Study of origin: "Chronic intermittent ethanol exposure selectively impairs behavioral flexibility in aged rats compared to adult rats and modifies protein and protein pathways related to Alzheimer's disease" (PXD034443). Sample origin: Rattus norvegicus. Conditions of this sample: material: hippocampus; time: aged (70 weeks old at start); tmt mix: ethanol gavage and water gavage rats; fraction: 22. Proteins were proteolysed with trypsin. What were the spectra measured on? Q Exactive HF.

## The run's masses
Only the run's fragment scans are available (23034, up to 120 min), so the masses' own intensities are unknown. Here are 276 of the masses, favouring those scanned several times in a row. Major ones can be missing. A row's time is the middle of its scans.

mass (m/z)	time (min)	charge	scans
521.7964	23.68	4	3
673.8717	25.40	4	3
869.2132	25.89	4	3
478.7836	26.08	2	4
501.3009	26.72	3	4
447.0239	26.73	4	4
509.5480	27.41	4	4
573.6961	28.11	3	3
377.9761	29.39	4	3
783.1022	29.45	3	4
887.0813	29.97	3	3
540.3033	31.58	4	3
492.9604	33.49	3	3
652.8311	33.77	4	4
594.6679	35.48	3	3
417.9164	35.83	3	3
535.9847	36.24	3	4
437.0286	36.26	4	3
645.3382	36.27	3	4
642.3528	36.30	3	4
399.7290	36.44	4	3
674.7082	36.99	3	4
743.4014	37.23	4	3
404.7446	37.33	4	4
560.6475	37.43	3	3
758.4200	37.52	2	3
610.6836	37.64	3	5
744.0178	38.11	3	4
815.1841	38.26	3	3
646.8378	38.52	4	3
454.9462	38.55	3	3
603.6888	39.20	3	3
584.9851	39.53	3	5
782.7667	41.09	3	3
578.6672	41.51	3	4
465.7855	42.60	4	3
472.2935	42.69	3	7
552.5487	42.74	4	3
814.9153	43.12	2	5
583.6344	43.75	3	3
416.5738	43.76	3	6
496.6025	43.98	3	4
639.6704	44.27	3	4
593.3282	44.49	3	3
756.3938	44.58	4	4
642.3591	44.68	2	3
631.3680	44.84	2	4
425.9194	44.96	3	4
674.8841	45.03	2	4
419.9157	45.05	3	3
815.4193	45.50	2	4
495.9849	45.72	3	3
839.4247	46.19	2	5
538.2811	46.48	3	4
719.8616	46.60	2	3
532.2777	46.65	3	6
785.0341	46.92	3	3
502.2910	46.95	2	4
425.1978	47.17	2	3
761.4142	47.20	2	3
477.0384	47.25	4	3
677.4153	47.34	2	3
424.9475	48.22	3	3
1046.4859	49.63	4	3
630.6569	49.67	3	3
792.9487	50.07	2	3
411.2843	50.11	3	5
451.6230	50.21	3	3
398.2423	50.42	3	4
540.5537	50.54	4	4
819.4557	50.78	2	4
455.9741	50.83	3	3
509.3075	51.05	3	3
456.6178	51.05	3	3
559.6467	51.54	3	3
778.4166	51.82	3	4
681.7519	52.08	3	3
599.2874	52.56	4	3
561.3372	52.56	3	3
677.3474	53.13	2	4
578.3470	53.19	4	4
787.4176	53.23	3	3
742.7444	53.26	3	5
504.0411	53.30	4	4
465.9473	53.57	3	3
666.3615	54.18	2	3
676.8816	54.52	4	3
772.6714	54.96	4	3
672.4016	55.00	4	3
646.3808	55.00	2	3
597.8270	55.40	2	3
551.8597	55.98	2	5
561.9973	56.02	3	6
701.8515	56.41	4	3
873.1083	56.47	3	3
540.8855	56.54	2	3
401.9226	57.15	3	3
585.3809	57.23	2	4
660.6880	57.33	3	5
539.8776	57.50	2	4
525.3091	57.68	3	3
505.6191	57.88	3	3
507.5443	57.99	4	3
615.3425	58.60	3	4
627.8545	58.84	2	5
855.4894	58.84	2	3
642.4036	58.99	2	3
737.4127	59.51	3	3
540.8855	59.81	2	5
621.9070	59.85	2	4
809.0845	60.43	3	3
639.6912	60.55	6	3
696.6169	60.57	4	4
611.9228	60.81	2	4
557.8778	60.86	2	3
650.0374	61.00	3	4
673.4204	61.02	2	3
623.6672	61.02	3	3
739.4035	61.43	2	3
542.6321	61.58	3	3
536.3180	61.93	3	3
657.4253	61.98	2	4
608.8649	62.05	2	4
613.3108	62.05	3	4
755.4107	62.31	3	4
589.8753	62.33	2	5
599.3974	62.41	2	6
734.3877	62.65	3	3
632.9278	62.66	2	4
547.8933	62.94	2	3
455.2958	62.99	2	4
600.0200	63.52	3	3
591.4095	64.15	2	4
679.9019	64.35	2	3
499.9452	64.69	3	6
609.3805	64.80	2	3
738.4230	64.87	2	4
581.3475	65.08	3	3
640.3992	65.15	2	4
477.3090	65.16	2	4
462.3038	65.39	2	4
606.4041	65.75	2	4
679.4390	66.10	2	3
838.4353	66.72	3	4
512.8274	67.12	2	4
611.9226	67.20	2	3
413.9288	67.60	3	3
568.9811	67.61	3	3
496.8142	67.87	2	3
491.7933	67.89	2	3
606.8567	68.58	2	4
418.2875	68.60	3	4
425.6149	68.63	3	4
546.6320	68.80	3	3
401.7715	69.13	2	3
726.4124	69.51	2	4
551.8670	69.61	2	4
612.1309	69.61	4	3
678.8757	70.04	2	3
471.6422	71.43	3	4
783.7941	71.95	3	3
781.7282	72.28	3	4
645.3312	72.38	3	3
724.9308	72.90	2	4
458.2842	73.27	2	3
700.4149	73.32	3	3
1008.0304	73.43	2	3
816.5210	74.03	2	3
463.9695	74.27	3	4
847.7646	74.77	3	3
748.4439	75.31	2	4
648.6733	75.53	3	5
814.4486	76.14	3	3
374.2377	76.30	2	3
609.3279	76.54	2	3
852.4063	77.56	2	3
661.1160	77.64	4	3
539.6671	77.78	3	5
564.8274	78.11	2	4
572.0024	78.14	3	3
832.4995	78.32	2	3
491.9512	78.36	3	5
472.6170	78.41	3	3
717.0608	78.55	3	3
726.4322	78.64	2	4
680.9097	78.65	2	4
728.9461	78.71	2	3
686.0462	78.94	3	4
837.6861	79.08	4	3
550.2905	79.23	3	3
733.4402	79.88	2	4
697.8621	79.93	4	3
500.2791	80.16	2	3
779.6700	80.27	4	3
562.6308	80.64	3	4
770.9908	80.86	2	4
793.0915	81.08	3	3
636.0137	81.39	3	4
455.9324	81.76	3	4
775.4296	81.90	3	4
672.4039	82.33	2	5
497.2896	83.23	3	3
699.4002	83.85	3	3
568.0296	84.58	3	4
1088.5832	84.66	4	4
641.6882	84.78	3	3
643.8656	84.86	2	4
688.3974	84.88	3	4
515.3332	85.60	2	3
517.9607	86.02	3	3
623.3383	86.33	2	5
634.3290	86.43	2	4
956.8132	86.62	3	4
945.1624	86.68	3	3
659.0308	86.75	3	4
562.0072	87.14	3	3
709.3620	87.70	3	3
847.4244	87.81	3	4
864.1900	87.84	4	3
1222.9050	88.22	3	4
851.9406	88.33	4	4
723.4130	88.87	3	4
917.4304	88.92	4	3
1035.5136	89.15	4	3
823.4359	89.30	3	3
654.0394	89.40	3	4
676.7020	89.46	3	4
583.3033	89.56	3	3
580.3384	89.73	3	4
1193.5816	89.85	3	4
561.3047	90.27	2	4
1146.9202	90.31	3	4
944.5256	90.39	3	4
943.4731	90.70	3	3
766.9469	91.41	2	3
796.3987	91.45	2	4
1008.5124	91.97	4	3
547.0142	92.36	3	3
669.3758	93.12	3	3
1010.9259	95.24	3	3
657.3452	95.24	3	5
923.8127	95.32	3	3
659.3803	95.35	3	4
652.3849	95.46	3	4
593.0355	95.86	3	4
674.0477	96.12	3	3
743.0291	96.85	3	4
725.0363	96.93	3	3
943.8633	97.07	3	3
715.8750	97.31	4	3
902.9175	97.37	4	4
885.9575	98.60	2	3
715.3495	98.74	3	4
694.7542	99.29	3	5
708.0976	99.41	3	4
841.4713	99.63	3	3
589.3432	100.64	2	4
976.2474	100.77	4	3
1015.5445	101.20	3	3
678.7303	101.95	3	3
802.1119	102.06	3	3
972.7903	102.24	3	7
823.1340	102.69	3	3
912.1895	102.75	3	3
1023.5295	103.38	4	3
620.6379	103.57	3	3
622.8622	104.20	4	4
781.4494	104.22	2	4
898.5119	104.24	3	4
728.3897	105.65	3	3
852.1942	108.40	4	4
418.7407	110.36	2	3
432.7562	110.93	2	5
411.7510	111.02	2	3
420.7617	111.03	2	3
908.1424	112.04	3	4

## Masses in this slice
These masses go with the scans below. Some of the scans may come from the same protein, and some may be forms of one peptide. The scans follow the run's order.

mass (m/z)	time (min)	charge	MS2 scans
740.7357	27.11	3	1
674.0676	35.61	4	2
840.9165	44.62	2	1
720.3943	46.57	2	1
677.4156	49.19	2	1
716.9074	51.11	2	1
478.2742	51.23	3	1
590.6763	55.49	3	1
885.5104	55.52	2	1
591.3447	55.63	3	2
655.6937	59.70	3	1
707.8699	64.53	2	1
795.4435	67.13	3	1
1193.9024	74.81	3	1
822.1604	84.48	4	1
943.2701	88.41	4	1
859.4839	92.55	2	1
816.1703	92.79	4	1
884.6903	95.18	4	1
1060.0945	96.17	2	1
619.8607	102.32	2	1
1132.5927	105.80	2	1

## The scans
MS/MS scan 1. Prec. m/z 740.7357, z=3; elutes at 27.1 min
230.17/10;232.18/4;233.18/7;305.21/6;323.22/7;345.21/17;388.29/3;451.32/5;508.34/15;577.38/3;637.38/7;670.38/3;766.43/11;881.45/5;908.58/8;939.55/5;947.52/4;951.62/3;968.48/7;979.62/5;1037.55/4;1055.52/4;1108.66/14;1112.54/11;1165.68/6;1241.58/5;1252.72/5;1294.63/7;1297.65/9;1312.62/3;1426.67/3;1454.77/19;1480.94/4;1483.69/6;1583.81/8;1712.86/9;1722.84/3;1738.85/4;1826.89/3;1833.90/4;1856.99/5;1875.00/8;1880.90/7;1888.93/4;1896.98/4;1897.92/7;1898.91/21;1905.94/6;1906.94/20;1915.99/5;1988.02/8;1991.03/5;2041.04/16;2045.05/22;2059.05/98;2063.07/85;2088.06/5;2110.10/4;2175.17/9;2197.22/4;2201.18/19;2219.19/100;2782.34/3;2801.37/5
Plausible peptides: {"(tmtpro)-K(tmtpro)GNAEGSSDEEGK(tmtpro)": 0.99}
Source protein: Hepatoma-derived growth factor (Hdgf, Q8VHK7)
Explained peaks: 305.21 is cleaved tag | 451.32 is y1 | 508.34 is y2 | 637.38 is y3 | 670.38 is b8^2 | 766.43 is y4 | 881.45 is y5 | 908.58 is b3 | 951.62 is a4 | 968.48 is y6 | 979.62 is b4 | 1055.52 is y7 | 1108.66 is b5 | 1112.54 is y8 | 1165.68 is b6 | 1241.58 is y9 | 1252.72 is b7 | 1312.62 is y10 | 1426.67 is y11 | 1454.77 is b9 | 1483.69 is y12 | 1583.81 is b10 | 1712.86 is b11

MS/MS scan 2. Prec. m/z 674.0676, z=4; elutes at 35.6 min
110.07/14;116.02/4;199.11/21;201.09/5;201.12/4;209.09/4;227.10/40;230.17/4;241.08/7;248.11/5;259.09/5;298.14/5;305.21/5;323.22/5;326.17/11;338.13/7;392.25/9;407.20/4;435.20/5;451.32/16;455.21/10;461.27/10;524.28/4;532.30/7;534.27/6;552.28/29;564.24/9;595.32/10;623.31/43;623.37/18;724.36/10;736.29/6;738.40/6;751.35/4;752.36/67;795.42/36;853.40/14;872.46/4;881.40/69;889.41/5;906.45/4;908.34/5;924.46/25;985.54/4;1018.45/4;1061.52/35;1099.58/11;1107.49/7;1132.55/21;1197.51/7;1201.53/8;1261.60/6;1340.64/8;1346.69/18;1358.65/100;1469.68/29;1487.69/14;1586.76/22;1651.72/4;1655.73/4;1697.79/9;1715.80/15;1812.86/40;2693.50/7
Plausible peptides: {"(tmtpro)-SC(cam)AEEPEVEPEAHEGDGDK(tmtpro)": 0.99}
Source protein: Hepatoma-derived growth factor (Hdgf, Q8VHK7)
Explained peaks: 110.07 is imm(H) | 199.11 is int. EP-CO | 201.09 is int. AE | 209.09 is int. EP-H2O | 227.10 is int. EP | 241.08 is int. EE-H2O | 259.09 is int. EE | 298.14 is int. PEA | 305.21 is cleaved tag | 326.17 is int. PEV | 392.25 is b1 | 435.20 is int. PEAH | 451.32 is y1 | 455.21 is int. EPEV | 524.28 is a2 | 534.27 is b2-H2O | 552.28 is b2 | 564.24 is int. PEAHE | 595.32 is a3 | 623.31 is b3 | 623.37 is y3 | 724.36 is a4 | 738.40 is y4 | 752.36 is b4 | 795.42 is y5 | 853.40 is a5 | 881.40 is b5 | 906.45 is y6-H2O | 924.46 is y6 | 1061.52 is y7 | 1107.49 is b7 | 1132.55 is y8 | 1261.60 is y9 | 1340.64 is y10-H2O | 1358.65 is y10 | 1469.68 is y11-H2O | 1487.69 is y11 | 1586.76 is y12 | 1697.79 is y13-H2O | 1715.80 is y13 | 1812.86 is y14

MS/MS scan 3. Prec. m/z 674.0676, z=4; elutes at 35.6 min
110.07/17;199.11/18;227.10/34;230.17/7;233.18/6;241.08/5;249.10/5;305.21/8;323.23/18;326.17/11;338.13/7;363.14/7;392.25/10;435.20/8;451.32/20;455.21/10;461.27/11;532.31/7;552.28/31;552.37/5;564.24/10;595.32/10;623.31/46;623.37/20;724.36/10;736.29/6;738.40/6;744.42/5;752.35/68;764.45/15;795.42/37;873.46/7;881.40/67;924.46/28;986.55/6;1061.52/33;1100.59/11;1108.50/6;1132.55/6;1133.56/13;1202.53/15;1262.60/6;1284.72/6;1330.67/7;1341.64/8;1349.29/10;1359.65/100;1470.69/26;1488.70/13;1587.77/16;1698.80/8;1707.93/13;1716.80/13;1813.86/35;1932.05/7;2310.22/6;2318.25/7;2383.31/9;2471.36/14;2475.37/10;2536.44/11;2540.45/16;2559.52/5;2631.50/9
Same precursor as scan 2 and at about the same time. Recurring here: scan 2's b5, y1, y3, y4, y5, y6, y7 and y8.
Plausible peptides: {"(tmtpro)-SC(cam)AEEPEVEPEAHEGDGDK(tmtpro)": 0.99}
Source protein: Hepatoma-derived growth factor (Hdgf, Q8VHK7)
Explained peaks: 110.07 is imm(H) | 199.11 is int. EP-CO | 227.10 is int. EP | 305.21 is cleaved tag | 326.17 is int. PEV | 392.25 is b1 | 435.20 is int. PEAH | 451.32 is y1 | 455.21 is int. EPEV | 552.28 is b2 | 564.24 is int. PEAHE | 595.32 is a3 | 623.31 is b3 | 623.37 is y3 | 724.36 is a4 | 738.40 is y4 | 752.35 is b4 | 795.42 is y5 | 881.40 is b5 | 924.46 is y6 | 1061.52 is y7 | 1132.55 is y8

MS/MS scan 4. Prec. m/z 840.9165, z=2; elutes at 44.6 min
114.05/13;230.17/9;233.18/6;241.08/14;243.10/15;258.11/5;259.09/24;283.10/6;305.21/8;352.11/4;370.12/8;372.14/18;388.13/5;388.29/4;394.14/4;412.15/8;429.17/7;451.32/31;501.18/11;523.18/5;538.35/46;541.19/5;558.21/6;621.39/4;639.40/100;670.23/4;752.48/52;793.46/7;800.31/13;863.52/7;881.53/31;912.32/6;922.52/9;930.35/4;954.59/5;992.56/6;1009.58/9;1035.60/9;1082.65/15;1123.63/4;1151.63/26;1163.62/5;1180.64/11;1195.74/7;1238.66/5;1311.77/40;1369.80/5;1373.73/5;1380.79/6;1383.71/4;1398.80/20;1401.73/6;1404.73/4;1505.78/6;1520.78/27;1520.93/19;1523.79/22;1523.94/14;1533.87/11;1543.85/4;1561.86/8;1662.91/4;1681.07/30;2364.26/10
Plausible peptides: {"(ac)-AEEEGNQEITSK(tmtpro)": 0.99}
Source protein: Swi5-dependent recombination DNA repair protein 1 homolog (rCG_57555, A6JHR1)
Explained peaks: 114.05 is b1 | 241.08 is int. EE-H2O | 243.10 is b2 | 258.11 is int. QE | 259.09 is int. EE | 305.21 is cleaved tag | 370.12 is int. EEE-H2O | 372.14 is b3 | 388.13 is int. EEE | 429.17 is int. EGNQ | 451.32 is y1 | 501.18 is b4 | 538.35 is y2 | 558.21 is b5 | 621.39 is y3-H2O | 639.40 is y3 | 752.48 is y4 | 800.31 is b7 | 863.52 is y5-H2O | 881.53 is y5 | 912.32 is b8-NH3 | 992.56 is y6-NH3 | 1009.58 is y6 | 1123.63 is y7 | 1163.62 is y8-NH3 | 1180.64 is y8

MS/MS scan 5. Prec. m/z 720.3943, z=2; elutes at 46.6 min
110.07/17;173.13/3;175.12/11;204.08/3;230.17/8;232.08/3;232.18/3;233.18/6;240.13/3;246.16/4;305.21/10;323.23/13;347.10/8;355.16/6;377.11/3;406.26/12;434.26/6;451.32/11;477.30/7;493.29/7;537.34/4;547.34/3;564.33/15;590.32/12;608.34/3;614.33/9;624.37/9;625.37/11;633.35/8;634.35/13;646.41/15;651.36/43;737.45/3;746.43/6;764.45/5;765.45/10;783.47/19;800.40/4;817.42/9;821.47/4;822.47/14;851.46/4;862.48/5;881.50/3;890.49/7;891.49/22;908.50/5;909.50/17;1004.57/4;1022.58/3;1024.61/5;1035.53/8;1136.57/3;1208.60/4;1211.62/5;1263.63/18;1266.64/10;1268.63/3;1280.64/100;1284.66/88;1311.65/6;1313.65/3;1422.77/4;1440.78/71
Plausible peptides: {"(tmtpro)-TAFPEQSLSR": 0.90}
Source protein: Shisa family member 6 (Shisa6, A0A8I6AEE6)
Explained peaks: 175.12 is y1 | 305.21 is cleaved tag | 406.26 is b1 | 477.30 is b2 | 590.32 is y5 | 624.37 is b3

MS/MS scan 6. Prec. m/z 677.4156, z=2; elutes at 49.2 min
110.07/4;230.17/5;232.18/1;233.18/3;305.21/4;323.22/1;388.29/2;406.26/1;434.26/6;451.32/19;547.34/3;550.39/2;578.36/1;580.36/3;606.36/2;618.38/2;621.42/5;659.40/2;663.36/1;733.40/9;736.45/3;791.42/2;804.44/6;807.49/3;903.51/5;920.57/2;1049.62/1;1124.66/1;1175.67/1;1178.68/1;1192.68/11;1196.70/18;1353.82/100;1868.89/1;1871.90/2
Plausible peptides: {"(tmtpro)-EIADAVK(tmtpro)": 0.99}
Source protein: Ac1164 (Pdhx, Q7TQ85)
Explained peaks: 305.21 is cleaved tag | 406.26 is a1 | 434.26 is b1 | 451.32 is y1 | 547.34 is b2 | 550.39 is y2 | 618.38 is b3 | 621.42 is y3 | 733.40 is b4 | 736.45 is y4 | 804.44 is b5 | 807.49 is y5 | 903.51 is b6 | 920.57 is y6 | 1353.82 is precursor

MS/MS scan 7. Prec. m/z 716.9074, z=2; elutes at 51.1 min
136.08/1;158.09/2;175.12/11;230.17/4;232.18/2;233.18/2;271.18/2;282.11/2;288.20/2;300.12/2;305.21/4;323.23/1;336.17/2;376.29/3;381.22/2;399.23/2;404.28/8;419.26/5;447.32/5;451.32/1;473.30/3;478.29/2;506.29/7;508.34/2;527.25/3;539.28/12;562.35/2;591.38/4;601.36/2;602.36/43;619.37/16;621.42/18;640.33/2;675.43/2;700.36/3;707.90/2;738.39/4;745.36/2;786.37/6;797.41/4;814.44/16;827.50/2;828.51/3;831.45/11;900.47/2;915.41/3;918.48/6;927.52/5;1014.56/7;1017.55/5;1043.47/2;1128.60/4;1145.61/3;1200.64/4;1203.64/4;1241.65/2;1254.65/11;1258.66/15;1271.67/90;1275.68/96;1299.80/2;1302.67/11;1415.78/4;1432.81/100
Plausible peptides: {"(tmtpro)-NSLPDSVQIR": 0.99}
Source protein: Eukaryotic translation initiation factor 6 (Eif6, Q3KRD8)
Explained peaks: 158.09 is y1-NH3 | 175.12 is y1 | 271.18 is y2-NH3 | 282.11 is int. PDS-H2O | 288.20 is y2 | 300.12 is int. PDS | 305.21 is cleaved tag | 399.23 is y3-NH3 | 419.26 is b1 | 478.29 is a2 | 506.29 is b2 | 527.25 is int. PDSVQ | 591.38 is a3 | 601.36 is b3-H2O | 602.36 is y5 | 619.37 is b3 | 640.33 is int. PDSVQI | 700.36 is y6-NH3 | 707.90 is precursor-H2O^2 | 797.41 is y7-NH3 | 814.44 is y7 | 831.45 is b5 | 900.47 is b6-H2O | 918.48 is b6 | 927.52 is y8 | 1014.56 is y9 | 1017.55 is b7 | 1145.61 is b8 | 1432.81 is precursor

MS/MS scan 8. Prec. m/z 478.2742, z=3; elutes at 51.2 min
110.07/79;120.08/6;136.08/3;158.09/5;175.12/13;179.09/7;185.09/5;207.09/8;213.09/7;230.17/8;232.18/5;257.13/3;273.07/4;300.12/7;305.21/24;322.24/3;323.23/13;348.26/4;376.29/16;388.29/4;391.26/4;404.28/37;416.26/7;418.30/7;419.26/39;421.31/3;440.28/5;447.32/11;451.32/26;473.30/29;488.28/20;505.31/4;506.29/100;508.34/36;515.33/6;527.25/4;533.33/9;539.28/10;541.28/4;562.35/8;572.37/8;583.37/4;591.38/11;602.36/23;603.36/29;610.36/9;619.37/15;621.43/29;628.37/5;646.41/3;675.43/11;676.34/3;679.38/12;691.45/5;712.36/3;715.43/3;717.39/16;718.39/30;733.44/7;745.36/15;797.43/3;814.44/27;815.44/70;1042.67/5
Same neutral mass as scan 7, in a different charge state and at about the same time. Recurring here: scan 7's b1, b2, b3, y1, y5 and y7.
Plausible peptides: {"(tmtpro)-NSLPDSVQIR": 0.99}
Source protein: Eukaryotic translation initiation factor 6 (Eif6, Q3KRD8)
Explained peaks: 158.09 is y1-NH3 | 175.12 is y1 | 300.12 is int. PDS | 305.21 is cleaved tag | 391.26 is a1 | 416.26 is y3 | 419.26 is b1 | 488.28 is b2-H2O | 506.29 is b2 | 515.33 is y4 | 527.25 is int. PDSVQ | 591.38 is a3 | 602.36 is y5 | 619.37 is b3 | 717.39 is y6 | 814.44 is y7

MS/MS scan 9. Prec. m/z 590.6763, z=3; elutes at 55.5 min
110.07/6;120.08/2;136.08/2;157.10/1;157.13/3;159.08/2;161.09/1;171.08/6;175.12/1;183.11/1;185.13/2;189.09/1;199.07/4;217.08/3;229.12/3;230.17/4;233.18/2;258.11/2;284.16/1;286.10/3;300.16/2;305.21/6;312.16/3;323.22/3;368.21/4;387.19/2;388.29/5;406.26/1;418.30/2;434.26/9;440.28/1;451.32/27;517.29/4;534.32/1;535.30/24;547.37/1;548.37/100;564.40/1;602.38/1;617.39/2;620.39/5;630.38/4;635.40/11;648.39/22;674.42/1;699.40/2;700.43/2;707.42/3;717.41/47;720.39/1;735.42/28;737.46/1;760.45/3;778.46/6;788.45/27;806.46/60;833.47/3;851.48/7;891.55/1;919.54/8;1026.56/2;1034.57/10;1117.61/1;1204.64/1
Plausible peptides: {"(tmtpro)-ETISAIDTSPK(tmtpro)": 0.99}
Source protein: Shisa family member 6 (Shisa6, A0A8I6AEE6)
Explained peaks: 157.13 is int. AI-CO | 159.08 is int. SA | 161.09 is int. TS-CO | 171.08 is int. TS-H2O | 185.13 is int. AI | 189.09 is int. TS | 199.07 is int. DT-H2O | 217.08 is int. DT | 229.12 is int. ID | 300.16 is int. AID | 305.21 is cleaved tag | 387.19 is int. SAID | 406.26 is a1 | 434.26 is b1 | 451.32 is y1 | 517.29 is b2-H2O | 535.30 is b2 | 548.37 is y2 | 617.39 is y3-H2O | 620.39 is a3 | 630.38 is b3-H2O | 635.40 is y3 | 648.39 is b3 | 707.42 is a4 | 717.41 is b4-H2O | 735.42 is b4 | 778.46 is a5 | 788.45 is b5-H2O | 806.46 is b5 | 833.47 is y5-H2O | 851.48 is y5 | 891.55 is a6 | 919.54 is b6 | 1034.57 is b7 | 1117.61 is b8-H2O | 1204.64 is b9-H2O

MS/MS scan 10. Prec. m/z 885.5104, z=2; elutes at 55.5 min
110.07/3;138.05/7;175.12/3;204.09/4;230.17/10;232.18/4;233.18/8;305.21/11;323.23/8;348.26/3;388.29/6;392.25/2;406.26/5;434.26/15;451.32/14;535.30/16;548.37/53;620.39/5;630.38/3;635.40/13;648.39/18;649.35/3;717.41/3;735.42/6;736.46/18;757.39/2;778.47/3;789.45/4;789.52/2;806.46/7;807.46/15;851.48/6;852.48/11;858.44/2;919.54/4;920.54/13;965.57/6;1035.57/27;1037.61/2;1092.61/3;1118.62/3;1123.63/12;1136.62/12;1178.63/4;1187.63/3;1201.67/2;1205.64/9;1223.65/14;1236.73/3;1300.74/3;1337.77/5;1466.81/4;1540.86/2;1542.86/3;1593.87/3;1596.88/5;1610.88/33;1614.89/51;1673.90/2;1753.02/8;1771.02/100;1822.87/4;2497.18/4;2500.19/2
The same neutral mass as scan 9, at another charge and at about the same time. Shared peaks include that scan's b3, b4, b5, b6, y1, y2, y3 and y5.
Plausible peptides: {"(tmtpro)-ETISAIDTSPK(tmtpro)": 0.99}
Source protein: Shisa family member 6 (Shisa6, A0A8I6AEE6)
Explained peaks: 305.21 is cleaved tag | 406.26 is a1 | 434.26 is b1 | 451.32 is y1 | 535.30 is b2 | 548.37 is y2 | 620.39 is a3 | 630.38 is b3-H2O | 635.40 is y3 | 648.39 is b3 | 717.41 is b4-H2O | 735.42 is b4 | 778.47 is a5 | 806.46 is b5 | 851.48 is y5 | 919.54 is b6

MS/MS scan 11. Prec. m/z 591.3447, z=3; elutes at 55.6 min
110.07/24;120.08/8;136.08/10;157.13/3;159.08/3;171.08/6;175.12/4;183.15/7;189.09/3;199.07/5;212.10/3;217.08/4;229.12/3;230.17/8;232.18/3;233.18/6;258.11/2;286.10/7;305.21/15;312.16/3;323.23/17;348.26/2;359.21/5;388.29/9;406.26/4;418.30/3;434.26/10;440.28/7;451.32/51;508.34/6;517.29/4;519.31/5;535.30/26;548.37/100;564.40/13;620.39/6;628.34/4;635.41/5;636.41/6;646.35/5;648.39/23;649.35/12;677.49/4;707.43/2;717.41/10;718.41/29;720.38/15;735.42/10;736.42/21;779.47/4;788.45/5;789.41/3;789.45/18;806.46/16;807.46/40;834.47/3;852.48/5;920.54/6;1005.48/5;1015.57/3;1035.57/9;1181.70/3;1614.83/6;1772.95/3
Plausible peptides: {"(tmtpro)-ETISAIDTSPK(tmtpro) selected as M+2": 0.99}
Source protein: Shisa family member 6 (Shisa6, A0A8I6AEE6)
Explained peaks: 159.08 is int. SA | 171.08 is int. TS-H2O | 189.09 is int. TS | 199.07 is int. DT-H2O | 217.08 is int. DT | 229.12 is int. ID | 305.21 is cleaved tag | 406.26 is a1 | 434.26 is b1 | 451.32 is y1 | 517.29 is b2-H2O | 535.30 is b2 | 548.37 is y2 | 620.39 is a3 | 635.41 is y3 | 636.41 is y3 iso1 | 648.39 is b3 | 707.43 is a4 | 717.41 is b4-H2O | 718.41 is b4-H2O iso1 | 735.42 is b4 | 736.42 is b4 iso1 | 788.45 is b5-H2O | 789.45 is b5-H2O iso1 | 806.46 is b5 | 807.46 is b5 iso1

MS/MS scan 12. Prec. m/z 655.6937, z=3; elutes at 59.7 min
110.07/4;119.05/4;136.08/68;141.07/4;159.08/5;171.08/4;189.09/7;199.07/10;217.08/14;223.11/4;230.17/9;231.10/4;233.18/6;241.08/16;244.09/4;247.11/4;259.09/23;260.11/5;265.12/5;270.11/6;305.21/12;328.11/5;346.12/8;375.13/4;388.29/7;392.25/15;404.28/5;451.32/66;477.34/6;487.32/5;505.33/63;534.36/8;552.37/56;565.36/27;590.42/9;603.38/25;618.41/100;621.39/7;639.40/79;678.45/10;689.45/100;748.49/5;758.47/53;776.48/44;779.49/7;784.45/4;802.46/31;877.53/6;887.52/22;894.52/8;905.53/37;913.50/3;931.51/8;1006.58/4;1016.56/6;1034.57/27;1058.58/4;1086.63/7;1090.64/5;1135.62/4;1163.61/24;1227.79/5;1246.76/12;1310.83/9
Plausible peptides: {"(tmtpro)-SLIASEEEYSTK(tmtpro)": 0.99}
Source protein: Isoform 2 of Tropomyosin beta chain (Tpm2, P58775-2)
Explained peaks: 136.08 is imm(Y) | 141.07 is int. AS-H2O | 159.08 is int. AS | 171.08 is int. ST-H2O | 189.09 is int. ST | 199.07 is int. SE-H2O | 217.08 is int. SE | 231.10 is int. EE-CO | 241.08 is int. EE-H2O | 259.09 is int. EE | 305.21 is cleaved tag | 328.11 is int. SEE-H2O | 346.12 is int. SEE | 392.25 is b1 | 451.32 is y1 | 477.34 is a2 | 487.32 is b2-H2O | 505.33 is b2 | 534.36 is y2-H2O | 552.37 is y2 | 590.42 is a3 | 618.41 is b3 | 621.39 is y3-H2O | 639.40 is y3 | 689.45 is b4 | 748.49 is a5 | 758.47 is b5-H2O | 776.48 is b5 | 784.45 is y4-H2O | 802.46 is y4 | 877.53 is a6 | 887.52 is b6-H2O | 905.53 is b6 | 913.50 is y5-H2O | 931.51 is y5 | 1006.58 is a7 | 1016.56 is b7-H2O | 1034.57 is b7 | 1135.62 is a8 | 1163.61 is b8

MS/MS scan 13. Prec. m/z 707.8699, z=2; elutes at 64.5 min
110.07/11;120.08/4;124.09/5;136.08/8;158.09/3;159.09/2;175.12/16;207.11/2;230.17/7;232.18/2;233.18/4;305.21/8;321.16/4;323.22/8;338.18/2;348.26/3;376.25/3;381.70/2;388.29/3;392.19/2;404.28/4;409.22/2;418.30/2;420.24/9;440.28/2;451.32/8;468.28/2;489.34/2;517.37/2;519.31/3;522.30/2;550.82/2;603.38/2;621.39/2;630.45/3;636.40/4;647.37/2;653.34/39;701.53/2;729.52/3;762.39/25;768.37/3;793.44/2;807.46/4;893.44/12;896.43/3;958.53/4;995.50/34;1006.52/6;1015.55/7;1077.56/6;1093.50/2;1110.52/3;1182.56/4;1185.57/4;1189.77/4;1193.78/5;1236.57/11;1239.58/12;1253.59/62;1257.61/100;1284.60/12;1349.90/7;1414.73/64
Plausible peptides: {"(tmtpro)-DVQDMLAYR": 0.99}
Source protein: Fpgt protein (Fpgt, B4F7E4)
Explained peaks: 136.08 is imm(Y) | 158.09 is y1-NH3 | 175.12 is y1 | 305.21 is cleaved tag | 321.16 is y2-NH3 | 338.18 is y2 | 392.19 is y3-NH3 | 409.22 is y3 | 420.24 is b1 | 519.31 is b2 | 522.30 is y4 | 647.37 is b3 | 653.34 is y5 | 762.39 is b4 | 768.37 is y6 | 893.44 is b5 | 896.43 is y7 | 995.50 is y8 | 1006.52 is b6 | 1077.56 is b7 | 1414.73 is precursor

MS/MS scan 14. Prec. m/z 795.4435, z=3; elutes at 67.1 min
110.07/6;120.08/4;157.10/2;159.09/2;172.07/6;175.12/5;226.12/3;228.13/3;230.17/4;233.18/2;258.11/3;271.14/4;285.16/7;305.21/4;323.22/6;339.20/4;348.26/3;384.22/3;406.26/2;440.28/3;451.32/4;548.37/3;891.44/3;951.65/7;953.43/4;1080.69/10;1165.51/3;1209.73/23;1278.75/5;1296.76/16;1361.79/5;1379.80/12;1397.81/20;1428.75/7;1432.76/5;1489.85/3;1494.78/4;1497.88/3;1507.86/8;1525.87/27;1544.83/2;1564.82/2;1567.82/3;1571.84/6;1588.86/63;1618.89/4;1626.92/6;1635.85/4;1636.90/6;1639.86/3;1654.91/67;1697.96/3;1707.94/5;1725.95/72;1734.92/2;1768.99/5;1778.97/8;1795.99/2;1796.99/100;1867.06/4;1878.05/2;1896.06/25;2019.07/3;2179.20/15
Plausible peptides: {"(tmtpro)-TLK(tmtpro)EESTQEAAVLNGVS": 0.99}
Source protein: RNA-binding protein FXR1 (A0ABK0LNT8)
Explained peaks: 157.10 is int. GV | 172.07 is int. NG | 228.13 is int. LN | 258.11 is int. QE | 271.14 is int. NGV | 285.16 is int. LNG | 305.21 is cleaved tag | 384.22 is int. VLNG | 406.26 is b1 | 951.65 is b3 | 1080.69 is b4 | 1209.73 is b5 | 1278.75 is b6-H2O | 1296.76 is b6 | 1379.80 is b7-H2O | 1397.81 is b7 | 1497.88 is a8 | 1507.86 is b8-H2O | 1525.87 is b8 | 1626.92 is a9 | 1636.90 is b9-H2O | 1654.91 is b9 | 1697.96 is a10 | 1707.94 is b10-H2O | 1725.95 is b10 | 1768.99 is a11 | 1778.97 is b11-H2O | 1796.99 is b11 | 1878.05 is b12-H2O | 1896.06 is b12

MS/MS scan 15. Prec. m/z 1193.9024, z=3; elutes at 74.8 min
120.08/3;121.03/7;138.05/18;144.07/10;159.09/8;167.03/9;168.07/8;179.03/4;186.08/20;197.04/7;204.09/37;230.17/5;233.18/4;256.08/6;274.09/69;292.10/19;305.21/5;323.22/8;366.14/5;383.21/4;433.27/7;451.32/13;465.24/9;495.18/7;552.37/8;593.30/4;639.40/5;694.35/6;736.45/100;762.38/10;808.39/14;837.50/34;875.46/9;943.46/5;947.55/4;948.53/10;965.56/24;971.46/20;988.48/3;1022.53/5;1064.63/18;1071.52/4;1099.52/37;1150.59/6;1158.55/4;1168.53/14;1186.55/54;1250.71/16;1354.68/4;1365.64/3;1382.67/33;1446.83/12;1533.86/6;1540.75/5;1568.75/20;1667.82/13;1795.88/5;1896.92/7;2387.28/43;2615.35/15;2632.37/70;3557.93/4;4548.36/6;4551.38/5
Plausible peptides: {"(tmtpro)-QC(cam)TNYQSPVWVQTPSTK(tmtpro) with O-linked sugar of composition HexNAc1Hex1NeuAc2 (+947.323 Da); the site is not settled": 0.90}
Source protein: Shisa family member 6 (Shisa6, A0A8I6AEE6)
Explained peaks: 138.05 is oxonium HexNAc fragment | 144.07 is oxonium HexNAc fragment | 159.09 is imm(W) | 168.07 is oxonium HexNAc-2H2O | 186.08 is oxonium HexNAc-H2O | 204.09 is oxonium HexNAc | 274.09 is oxonium NeuAc-H2O | 292.10 is oxonium NeuAc | 305.21 is cleaved tag | 366.14 is oxonium HexHexNAc | 383.21 is int. PVW | 433.27 is b1 | 451.32 is y1 | 552.37 is y2 | 593.30 is b2 | 639.40 is y3 | 694.35 is b3 | 736.45 is y4 | 808.39 is b4 | 837.50 is y5 | 943.46 is a5 | 947.55 is y6-H2O | 948.53 is y6-NH3 | 965.56 is y6 | 971.46 is b5 | 1064.63 is y7 | 1071.52 is a6 | 1099.52 is b6 | 1158.55 is a7 | 1168.53 is b7-H2O | 1186.55 is b7 | 1250.71 is y8 | 1354.68 is a9 | 1365.64 is b9-NH3 | 1382.67 is b9 | 1446.83 is y10 | 1533.86 is y11 | 1540.75 is a10 | 1568.75 is b10 | 1667.82 is b11 | 1795.88 is b12 | 1896.92 is b13 | 2632.37 is Y0

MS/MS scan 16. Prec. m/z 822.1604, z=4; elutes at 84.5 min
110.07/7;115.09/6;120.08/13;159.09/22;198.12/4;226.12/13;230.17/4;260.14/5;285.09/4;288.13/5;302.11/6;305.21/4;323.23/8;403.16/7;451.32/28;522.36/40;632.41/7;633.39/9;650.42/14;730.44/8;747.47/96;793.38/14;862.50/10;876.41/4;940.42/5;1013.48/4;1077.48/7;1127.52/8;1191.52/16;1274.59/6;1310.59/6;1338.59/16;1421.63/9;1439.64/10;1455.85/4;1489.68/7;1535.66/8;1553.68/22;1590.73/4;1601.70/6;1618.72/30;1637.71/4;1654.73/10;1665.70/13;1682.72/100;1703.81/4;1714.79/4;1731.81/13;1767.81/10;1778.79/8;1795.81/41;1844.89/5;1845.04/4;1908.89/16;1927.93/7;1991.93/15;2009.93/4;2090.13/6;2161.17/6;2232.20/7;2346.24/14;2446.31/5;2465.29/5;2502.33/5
Plausible peptides: {"(tmtpro)-C(cam)VNDM(ox)HNFTNEILTWDLDPQAK(tmtpro)": 0.99}
Source protein: Reticulon-3 (Rtn3, Q6RJR6)
Explained peaks: 110.07 is imm(H) | 120.08 is imm(F) | 159.09 is imm(W) | 198.12 is int. PQ-CO | 226.12 is int. PQ | 260.14 is int. TW-CO | 288.13 is int. TW | 302.11 is int. WD | 305.21 is cleaved tag | 403.16 is int. TWD | 451.32 is y1 | 522.36 is y2 | 632.41 is y3-H2O | 633.39 is y3-NH3 | 650.42 is y3 | 730.44 is y4-NH3 | 747.47 is y4 | 793.38 is b4 | 862.50 is y5 | 876.41 is b5-CH4SO | 940.42 is b5 | 1013.48 is b6-CH4SO | 1077.48 is b6 | 1127.52 is b7-CH4SO | 1191.52 is b7 | 1274.59 is b8-CH4SO | 1310.59 is a8 | 1338.59 is b8 | 1421.63 is b9-H2O | 1439.64 is b9 | 1489.68 is b10-CH4SO | 1535.66 is b10-H2O | 1553.68 is b10 | 1618.72 is b11-CH4SO | 1654.73 is a11 | 1665.70 is b11-NH3 | 1682.72 is b11 | 1731.81 is b12-CH4SO | 1767.81 is a12 | 1778.79 is b12-NH3 | 1795.81 is b12 | 1844.89 is b13-CH4SO | 1908.89 is b13 | 1991.93 is b14-H2O | 2009.93 is b14

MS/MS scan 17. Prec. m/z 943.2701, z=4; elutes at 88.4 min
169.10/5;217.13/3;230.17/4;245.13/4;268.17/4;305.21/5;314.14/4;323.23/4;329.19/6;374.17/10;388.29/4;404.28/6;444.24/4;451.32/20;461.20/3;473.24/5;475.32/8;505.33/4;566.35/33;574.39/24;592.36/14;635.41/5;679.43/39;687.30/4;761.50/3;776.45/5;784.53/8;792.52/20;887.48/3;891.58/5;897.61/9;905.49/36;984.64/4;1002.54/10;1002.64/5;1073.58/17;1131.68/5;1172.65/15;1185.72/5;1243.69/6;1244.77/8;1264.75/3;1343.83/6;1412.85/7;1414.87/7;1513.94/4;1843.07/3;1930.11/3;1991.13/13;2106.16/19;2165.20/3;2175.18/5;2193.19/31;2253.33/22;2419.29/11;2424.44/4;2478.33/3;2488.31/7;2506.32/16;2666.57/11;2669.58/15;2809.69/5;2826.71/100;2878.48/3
Plausible peptides: {"(tmtpro)-SLSPSEPAVASVEK(tmtpro)DSPESPFEVIIDK(tmtpro)": 0.99}
Source protein: Reticulon-3 (Rtn3, Q6RJR6)
Explained peaks: 169.10 is int. PA | 217.13 is int. PF-CO | 245.13 is int. PF | 268.17 is int. PAV | 305.21 is cleaved tag | 314.14 is int. PSE | 374.17 is int. PFE | 451.32 is y1 | 461.20 is int. ESPF | 473.24 is int. PFEV | 505.33 is b2 | 566.35 is y2 | 592.36 is b3 | 679.43 is y3 | 687.30 is int. PESPFE | 776.45 is b5 | 792.52 is y4 | 887.48 is b6-H2O | 891.58 is y5 | 905.49 is b6 | 1002.54 is b7 | 1073.58 is b8 | 1172.65 is b9 | 1243.69 is b10 | 1264.75 is y8 | 1991.13 is b14 | 2106.16 is b15 | 2165.20 is a16 | 2175.18 is b16-H2O | 2193.19 is b16 | 2419.29 is b18 | 2478.33 is a19 | 2488.31 is b19-H2O | 2506.32 is b19

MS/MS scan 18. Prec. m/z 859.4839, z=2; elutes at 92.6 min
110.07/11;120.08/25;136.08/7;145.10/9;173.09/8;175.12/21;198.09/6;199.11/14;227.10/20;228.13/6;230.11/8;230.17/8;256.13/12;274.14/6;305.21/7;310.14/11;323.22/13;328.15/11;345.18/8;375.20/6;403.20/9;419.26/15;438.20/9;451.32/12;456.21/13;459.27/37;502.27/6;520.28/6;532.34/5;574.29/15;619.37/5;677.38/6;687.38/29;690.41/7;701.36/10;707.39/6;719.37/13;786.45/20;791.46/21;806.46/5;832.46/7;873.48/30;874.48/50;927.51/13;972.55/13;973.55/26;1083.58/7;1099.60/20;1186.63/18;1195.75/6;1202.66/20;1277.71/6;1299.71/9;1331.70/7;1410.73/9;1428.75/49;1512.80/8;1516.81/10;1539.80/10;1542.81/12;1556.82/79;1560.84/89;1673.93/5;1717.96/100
Plausible peptides: {"(tmtpro)-NISATPTFLFFR": 0.99}
Source protein: Thioredoxin-like protein 1 (Txnl1, Q920J4)
Explained peaks: 120.08 is imm(F) | 175.12 is y1 | 305.21 is cleaved tag | 419.26 is b1 | 532.34 is b2 | 619.37 is b3 | 690.41 is b4 | 791.46 is b5 | 927.51 is y7 | 1099.60 is y9 | 1186.63 is y10 | 1299.71 is y11 | 1717.96 is precursor

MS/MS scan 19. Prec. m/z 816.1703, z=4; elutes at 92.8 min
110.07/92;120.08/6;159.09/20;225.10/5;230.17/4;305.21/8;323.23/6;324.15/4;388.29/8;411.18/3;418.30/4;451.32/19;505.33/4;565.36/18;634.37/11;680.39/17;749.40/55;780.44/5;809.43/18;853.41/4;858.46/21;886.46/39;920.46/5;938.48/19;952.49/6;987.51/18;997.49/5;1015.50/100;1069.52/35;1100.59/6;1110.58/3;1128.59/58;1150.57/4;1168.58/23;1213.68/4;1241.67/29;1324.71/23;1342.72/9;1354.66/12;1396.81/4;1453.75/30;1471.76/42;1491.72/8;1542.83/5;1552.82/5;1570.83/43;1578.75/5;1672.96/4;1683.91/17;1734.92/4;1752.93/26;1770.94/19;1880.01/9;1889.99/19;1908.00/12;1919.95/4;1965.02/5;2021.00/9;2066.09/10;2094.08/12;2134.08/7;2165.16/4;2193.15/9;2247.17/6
Plausible peptides: {"(tmtpro)-TVEDHELLTEVLSHWVMEEDNK(tmtpro)": 0.99}
Source protein: Growth factor receptor-bound protein 14 (Grb14, O88900)
Explained peaks: 110.07 is imm(H) | 159.09 is imm(W) | 225.10 is int. SH | 305.21 is cleaved tag | 324.15 is int. HW | 411.18 is int. SHW | 451.32 is y1 | 505.33 is b2 | 565.36 is y2 | 634.37 is b3 | 680.39 is y3 | 749.40 is b4 | 809.43 is y4 | 858.46 is a5 | 886.46 is b5 | 920.46 is y5-H2O | 938.48 is y5 | 987.51 is a6 | 997.49 is b6-H2O | 1015.50 is b6 | 1069.52 is y6 | 1100.59 is a7 | 1110.58 is b7-H2O | 1128.59 is b7 | 1150.57 is y7-H2O | 1168.58 is y7 | 1213.68 is a8 | 1241.67 is b8 | 1324.71 is b9-H2O | 1342.72 is b9 | 1354.66 is y8 | 1453.75 is b10-H2O | 1471.76 is b10 | 1491.72 is y9 | 1542.83 is a11 | 1552.82 is b11-H2O | 1570.83 is b11 | 1578.75 is y10 | 1683.91 is b12 | 1752.93 is b13-H2O | 1770.94 is b13 | 1880.01 is a14 | 1889.99 is b14-H2O | 1908.00 is b14 | 1919.95 is y13 | 2021.00 is y14 | 2066.09 is a15 | 2094.08 is b15 | 2134.08 is y15 | 2165.16 is a16 | 2193.15 is b16 | 2247.17 is y16

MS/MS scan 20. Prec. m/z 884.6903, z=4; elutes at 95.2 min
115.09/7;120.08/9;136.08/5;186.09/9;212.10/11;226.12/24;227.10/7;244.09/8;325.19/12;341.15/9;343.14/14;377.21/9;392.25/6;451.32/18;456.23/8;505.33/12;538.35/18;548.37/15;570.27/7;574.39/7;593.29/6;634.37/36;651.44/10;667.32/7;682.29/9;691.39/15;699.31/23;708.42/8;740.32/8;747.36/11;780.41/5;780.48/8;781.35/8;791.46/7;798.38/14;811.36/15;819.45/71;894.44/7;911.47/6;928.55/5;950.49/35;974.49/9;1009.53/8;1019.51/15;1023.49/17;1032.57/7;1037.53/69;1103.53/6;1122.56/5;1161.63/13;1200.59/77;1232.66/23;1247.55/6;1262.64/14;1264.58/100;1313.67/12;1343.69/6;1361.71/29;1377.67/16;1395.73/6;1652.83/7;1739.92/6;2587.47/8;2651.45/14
Plausible peptides: {"(tmtpro)-SLEGQMSPQVPNMLNEVIPENLAM(ox)TDTTR": 0.99}
Source protein: Reticulon-3 (Rtn3, Q6RJR6)
Explained peaks: 186.09 is int. GQ | 212.10 is int. PN | 226.12 is int. PQ | 227.10 is int. PE | 244.09 is int. NE | 325.19 is int. PQV | 341.15 is int. PEN | 343.14 is int. PNM | 377.21 is y3 | 392.25 is b1 | 456.23 is int. PNML | 505.33 is b2 | 570.27 is int. PNMLN | 593.29 is y5 | 634.37 is b3 | 667.32 is int. PQVPNM | 691.39 is b4 | 699.31 is int. PNMLNE | 740.32 is y6 | 747.36 is y7-CH4SO | 791.46 is a5 | 811.36 is y7 | 819.45 is b5 | 950.49 is b6 | 974.49 is y9-CH4SO | 1009.53 is a7 | 1019.51 is b7-H2O | 1037.53 is b7 | 1103.53 is y10-CH4SO | 1200.59 is y11-CH4SO | 1247.55 is y11-NH3 | 1262.64 is b9 | 1264.58 is y11 | 1313.67 is y12-CH4SO | 1343.69 is b10-H2O | 1361.71 is b10 | 1377.67 is y12
Probably co-isolated: (tmtpro)-GIVDQSQQAYQEAFEISK(tmtpro), 3+, precursor 883.81. Ions: 451.32 is y1 | 538.35 is y2 | 574.39 is b3 | 651.44 is y3 | 780.48 is y4 | 1032.57 is b7

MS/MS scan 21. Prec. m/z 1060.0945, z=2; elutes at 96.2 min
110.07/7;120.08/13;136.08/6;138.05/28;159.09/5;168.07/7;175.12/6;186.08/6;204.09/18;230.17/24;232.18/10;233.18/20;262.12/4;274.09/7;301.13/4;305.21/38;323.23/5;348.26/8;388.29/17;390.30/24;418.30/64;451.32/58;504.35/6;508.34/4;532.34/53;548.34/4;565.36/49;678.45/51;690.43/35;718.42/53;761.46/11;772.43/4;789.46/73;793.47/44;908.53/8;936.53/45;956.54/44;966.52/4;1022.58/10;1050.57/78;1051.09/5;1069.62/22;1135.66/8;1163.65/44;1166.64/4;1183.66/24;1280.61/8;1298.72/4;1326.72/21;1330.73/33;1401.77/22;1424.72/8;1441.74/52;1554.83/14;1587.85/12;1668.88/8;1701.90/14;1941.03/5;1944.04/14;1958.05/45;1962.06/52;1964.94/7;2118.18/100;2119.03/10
Plausible peptides: {"(tmtpro)-LNWAFNLYDINK(tmtpro)": 0.99}
Source protein: Kv channel-interacting protein 4 (Kcnip4, Q99MG9)
Explained peaks: 120.08 is imm(F) | 136.08 is imm(Y) | 159.09 is imm(W) | 262.12 is int. FN | 301.13 is int. NW | 305.21 is cleaved tag | 390.30 is a1 | 418.30 is b1 | 451.32 is y1 | 504.35 is a2 | 532.34 is b2 | 548.34 is y2-NH3 | 565.36 is y2 | 678.45 is y3 | 690.43 is a3 | 718.42 is b3 | 761.46 is a4 | 772.43 is b4-NH3 | 789.46 is b4 | 793.47 is y4 | 908.53 is a5 | 936.53 is b5 | 956.54 is y5 | 1022.58 is a6 | 1050.57 is b6 | 1051.09 is precursor-H2O^2 | 1069.62 is y6 | 1135.66 is a7 | 1163.65 is b7 | 1166.64 is y7-NH3 | 1183.66 is y7 | 1298.72 is a8 | 1326.72 is b8 | 1330.73 is y8 | 1401.77 is y9 | 1424.72 is b9-NH3 | 1441.74 is b9 | 1554.83 is b10 | 1587.85 is y10 | 1668.88 is b11 | 1701.90 is y11

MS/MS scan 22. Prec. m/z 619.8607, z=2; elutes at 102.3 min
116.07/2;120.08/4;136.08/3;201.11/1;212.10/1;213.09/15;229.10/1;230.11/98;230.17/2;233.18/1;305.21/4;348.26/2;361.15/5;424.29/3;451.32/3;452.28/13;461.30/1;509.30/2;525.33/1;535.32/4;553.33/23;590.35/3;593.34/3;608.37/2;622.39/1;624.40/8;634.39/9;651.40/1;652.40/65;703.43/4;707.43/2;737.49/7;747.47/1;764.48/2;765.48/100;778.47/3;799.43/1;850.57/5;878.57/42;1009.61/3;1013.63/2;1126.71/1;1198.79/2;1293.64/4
Plausible peptides: {"(tmtpro)-FTVLLMPN": 0.99}
Source protein: Proliferation-associated protein 2G4 (Pa2g4, Q6AYD3)
Explained peaks: 120.08 is imm(F) | 201.11 is int. MP-CO | 212.10 is y2-H2O | 213.09 is y2-NH3 | 229.10 is int. MP | 230.11 is y2 | 305.21 is cleaved tag | 361.15 is y3 | 424.29 is a1 | 452.28 is b1 | 525.33 is a2 | 535.32 is b2-H2O | 553.33 is b2 | 624.40 is a3 | 634.39 is b3-H2O | 652.40 is b3 | 737.49 is a4 | 747.47 is b4-H2O | 765.48 is b4 | 850.57 is a5 | 878.57 is b5 | 1009.61 is b6

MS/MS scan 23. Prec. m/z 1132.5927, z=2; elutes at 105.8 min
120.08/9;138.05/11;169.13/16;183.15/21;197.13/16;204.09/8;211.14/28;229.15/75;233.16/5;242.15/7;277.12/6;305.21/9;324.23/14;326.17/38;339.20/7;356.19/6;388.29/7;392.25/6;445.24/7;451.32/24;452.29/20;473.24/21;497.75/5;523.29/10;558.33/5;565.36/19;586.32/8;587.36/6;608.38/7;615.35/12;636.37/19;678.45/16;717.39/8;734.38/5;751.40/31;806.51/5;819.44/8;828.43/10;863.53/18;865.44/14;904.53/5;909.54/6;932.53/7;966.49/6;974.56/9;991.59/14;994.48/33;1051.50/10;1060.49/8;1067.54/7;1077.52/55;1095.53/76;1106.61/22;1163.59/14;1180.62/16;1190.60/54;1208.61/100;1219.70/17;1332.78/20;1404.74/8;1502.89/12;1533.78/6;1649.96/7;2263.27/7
Plausible peptides: {"(tmtpro)-SMIDNETLPVEFLGGQPL": 0.99}
Source protein: Carnitine O-acetyltransferase (Crat, Q704S8)
Explained peaks: 120.08 is imm(F) | 169.13 is int. PV-CO | 197.13 is int. PV | 211.14 is y2-H2O | 229.15 is y2 | 277.12 is int. EF | 305.21 is cleaved tag | 326.17 is int. PVE | 339.20 is y3-H2O | 356.19 is int. LGGQ | 392.25 is b1 | 473.24 is int. PVEF | 523.29 is b2 | 586.32 is int. PVEFL | 608.38 is a3 | 636.37 is b3 | 751.40 is b4 | 865.44 is b5 | 966.49 is a6 | 994.48 is b6 | 1067.54 is a7 | 1077.52 is b7-H2O | 1095.53 is b7 | 1180.62 is a8 | 1190.60 is b8-H2O | 1208.61 is b8 | 1404.74 is b10 | 1533.78 is b11

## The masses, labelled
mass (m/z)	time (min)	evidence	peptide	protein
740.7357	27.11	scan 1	(tmtpro)-K(tmtpro)GNAEGSSDEEGK(tmtpro)	Hdgf
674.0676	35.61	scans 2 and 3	(tmtpro)-SC(cam)AEEPEVEPEAHEGDGDK(tmtpro)	Hdgf
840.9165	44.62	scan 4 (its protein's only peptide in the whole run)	(ac)-AEEEGNQEITSK(tmtpro)	Swi5-dependent recombination DNA repair protein 1 homolog (A6JHR1) (rests on one peptide)
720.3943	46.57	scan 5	(tmtpro)-TAFPEQSLSR	Shisa6
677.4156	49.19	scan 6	(tmtpro)-EIADAVK(tmtpro)	Pdhx
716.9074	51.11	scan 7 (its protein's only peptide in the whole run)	(tmtpro)-NSLPDSVQIR	Eif6 (rests on one peptide)
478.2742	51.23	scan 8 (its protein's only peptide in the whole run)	(tmtpro)-NSLPDSVQIR	Eif6 (rests on one peptide)
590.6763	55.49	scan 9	(tmtpro)-ETISAIDTSPK(tmtpro)	Shisa6
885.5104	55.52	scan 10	(tmtpro)-ETISAIDTSPK(tmtpro)	Shisa6
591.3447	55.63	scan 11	(tmtpro)-ETISAIDTSPK(tmtpro) selected as M+2	Shisa6
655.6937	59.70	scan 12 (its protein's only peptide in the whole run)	(tmtpro)-SLIASEEEYSTK(tmtpro)	Tpm2 (rests on one peptide)
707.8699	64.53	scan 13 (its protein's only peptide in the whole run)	(tmtpro)-DVQDMLAYR	Fpgt (rests on one peptide)
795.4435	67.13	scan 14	(tmtpro)-TLK(tmtpro)EESTQEAAVLNGVS	RNA-binding protein FXR1 (A0ABK0LNT8)
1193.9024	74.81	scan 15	(tmtpro)-QC(cam)TNYQSPVWVQTPSTK(tmtpro), carrying O-linked sugar of composition HexNAc1Hex1NeuAc2 (+947.323 Da) at an undetermined site	Shisa6
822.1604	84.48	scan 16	(tmtpro)-C(cam)VNDM(ox)HNFTNEILTWDLDPQAK(tmtpro)	Rtn3
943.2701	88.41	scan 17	(tmtpro)-SLSPSEPAVASVEK(tmtpro)DSPESPFEVIIDK(tmtpro)	Rtn3
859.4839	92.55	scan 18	(tmtpro)-NISATPTFLFFR	Txnl1
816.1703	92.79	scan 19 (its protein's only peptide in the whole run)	(tmtpro)-TVEDHELLTEVLSHWVMEEDNK(tmtpro)	Grb14 (rests on one peptide)
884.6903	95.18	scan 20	(tmtpro)-SLEGQMSPQVPNMLNEVIPENLAM(ox)TDTTR	Rtn3
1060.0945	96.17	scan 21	(tmtpro)-LNWAFNLYDINK(tmtpro)	Kcnip4
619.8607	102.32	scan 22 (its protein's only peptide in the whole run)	(tmtpro)-FTVLLMPN	Pa2g4 (rests on one peptide)
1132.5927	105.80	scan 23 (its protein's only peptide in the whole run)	(tmtpro)-SMIDNETLPVEFLGGQPL	Crat (rests on one peptide)

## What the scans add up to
- Scans 1, 2 and 3: 2 peptides of Hepatoma-derived growth factor (Hdgf, Q8VHK7). These scans cover residues 107-138 of its 237 residues.
- Scans 5, 9, 10, 11 and 15: 3 peptides of Shisa family member 6 (Shisa6, A0A8I6AEE6). These scans cover residues 143-159, 235-245 and 466-475 of its 553 residues.
- Scans 16, 17 and 20: 3 peptides of Reticulon-3 (Rtn3, Q6RJR6). These scans cover residues 194-220, 294-315 and 508-536 of its 940 residues.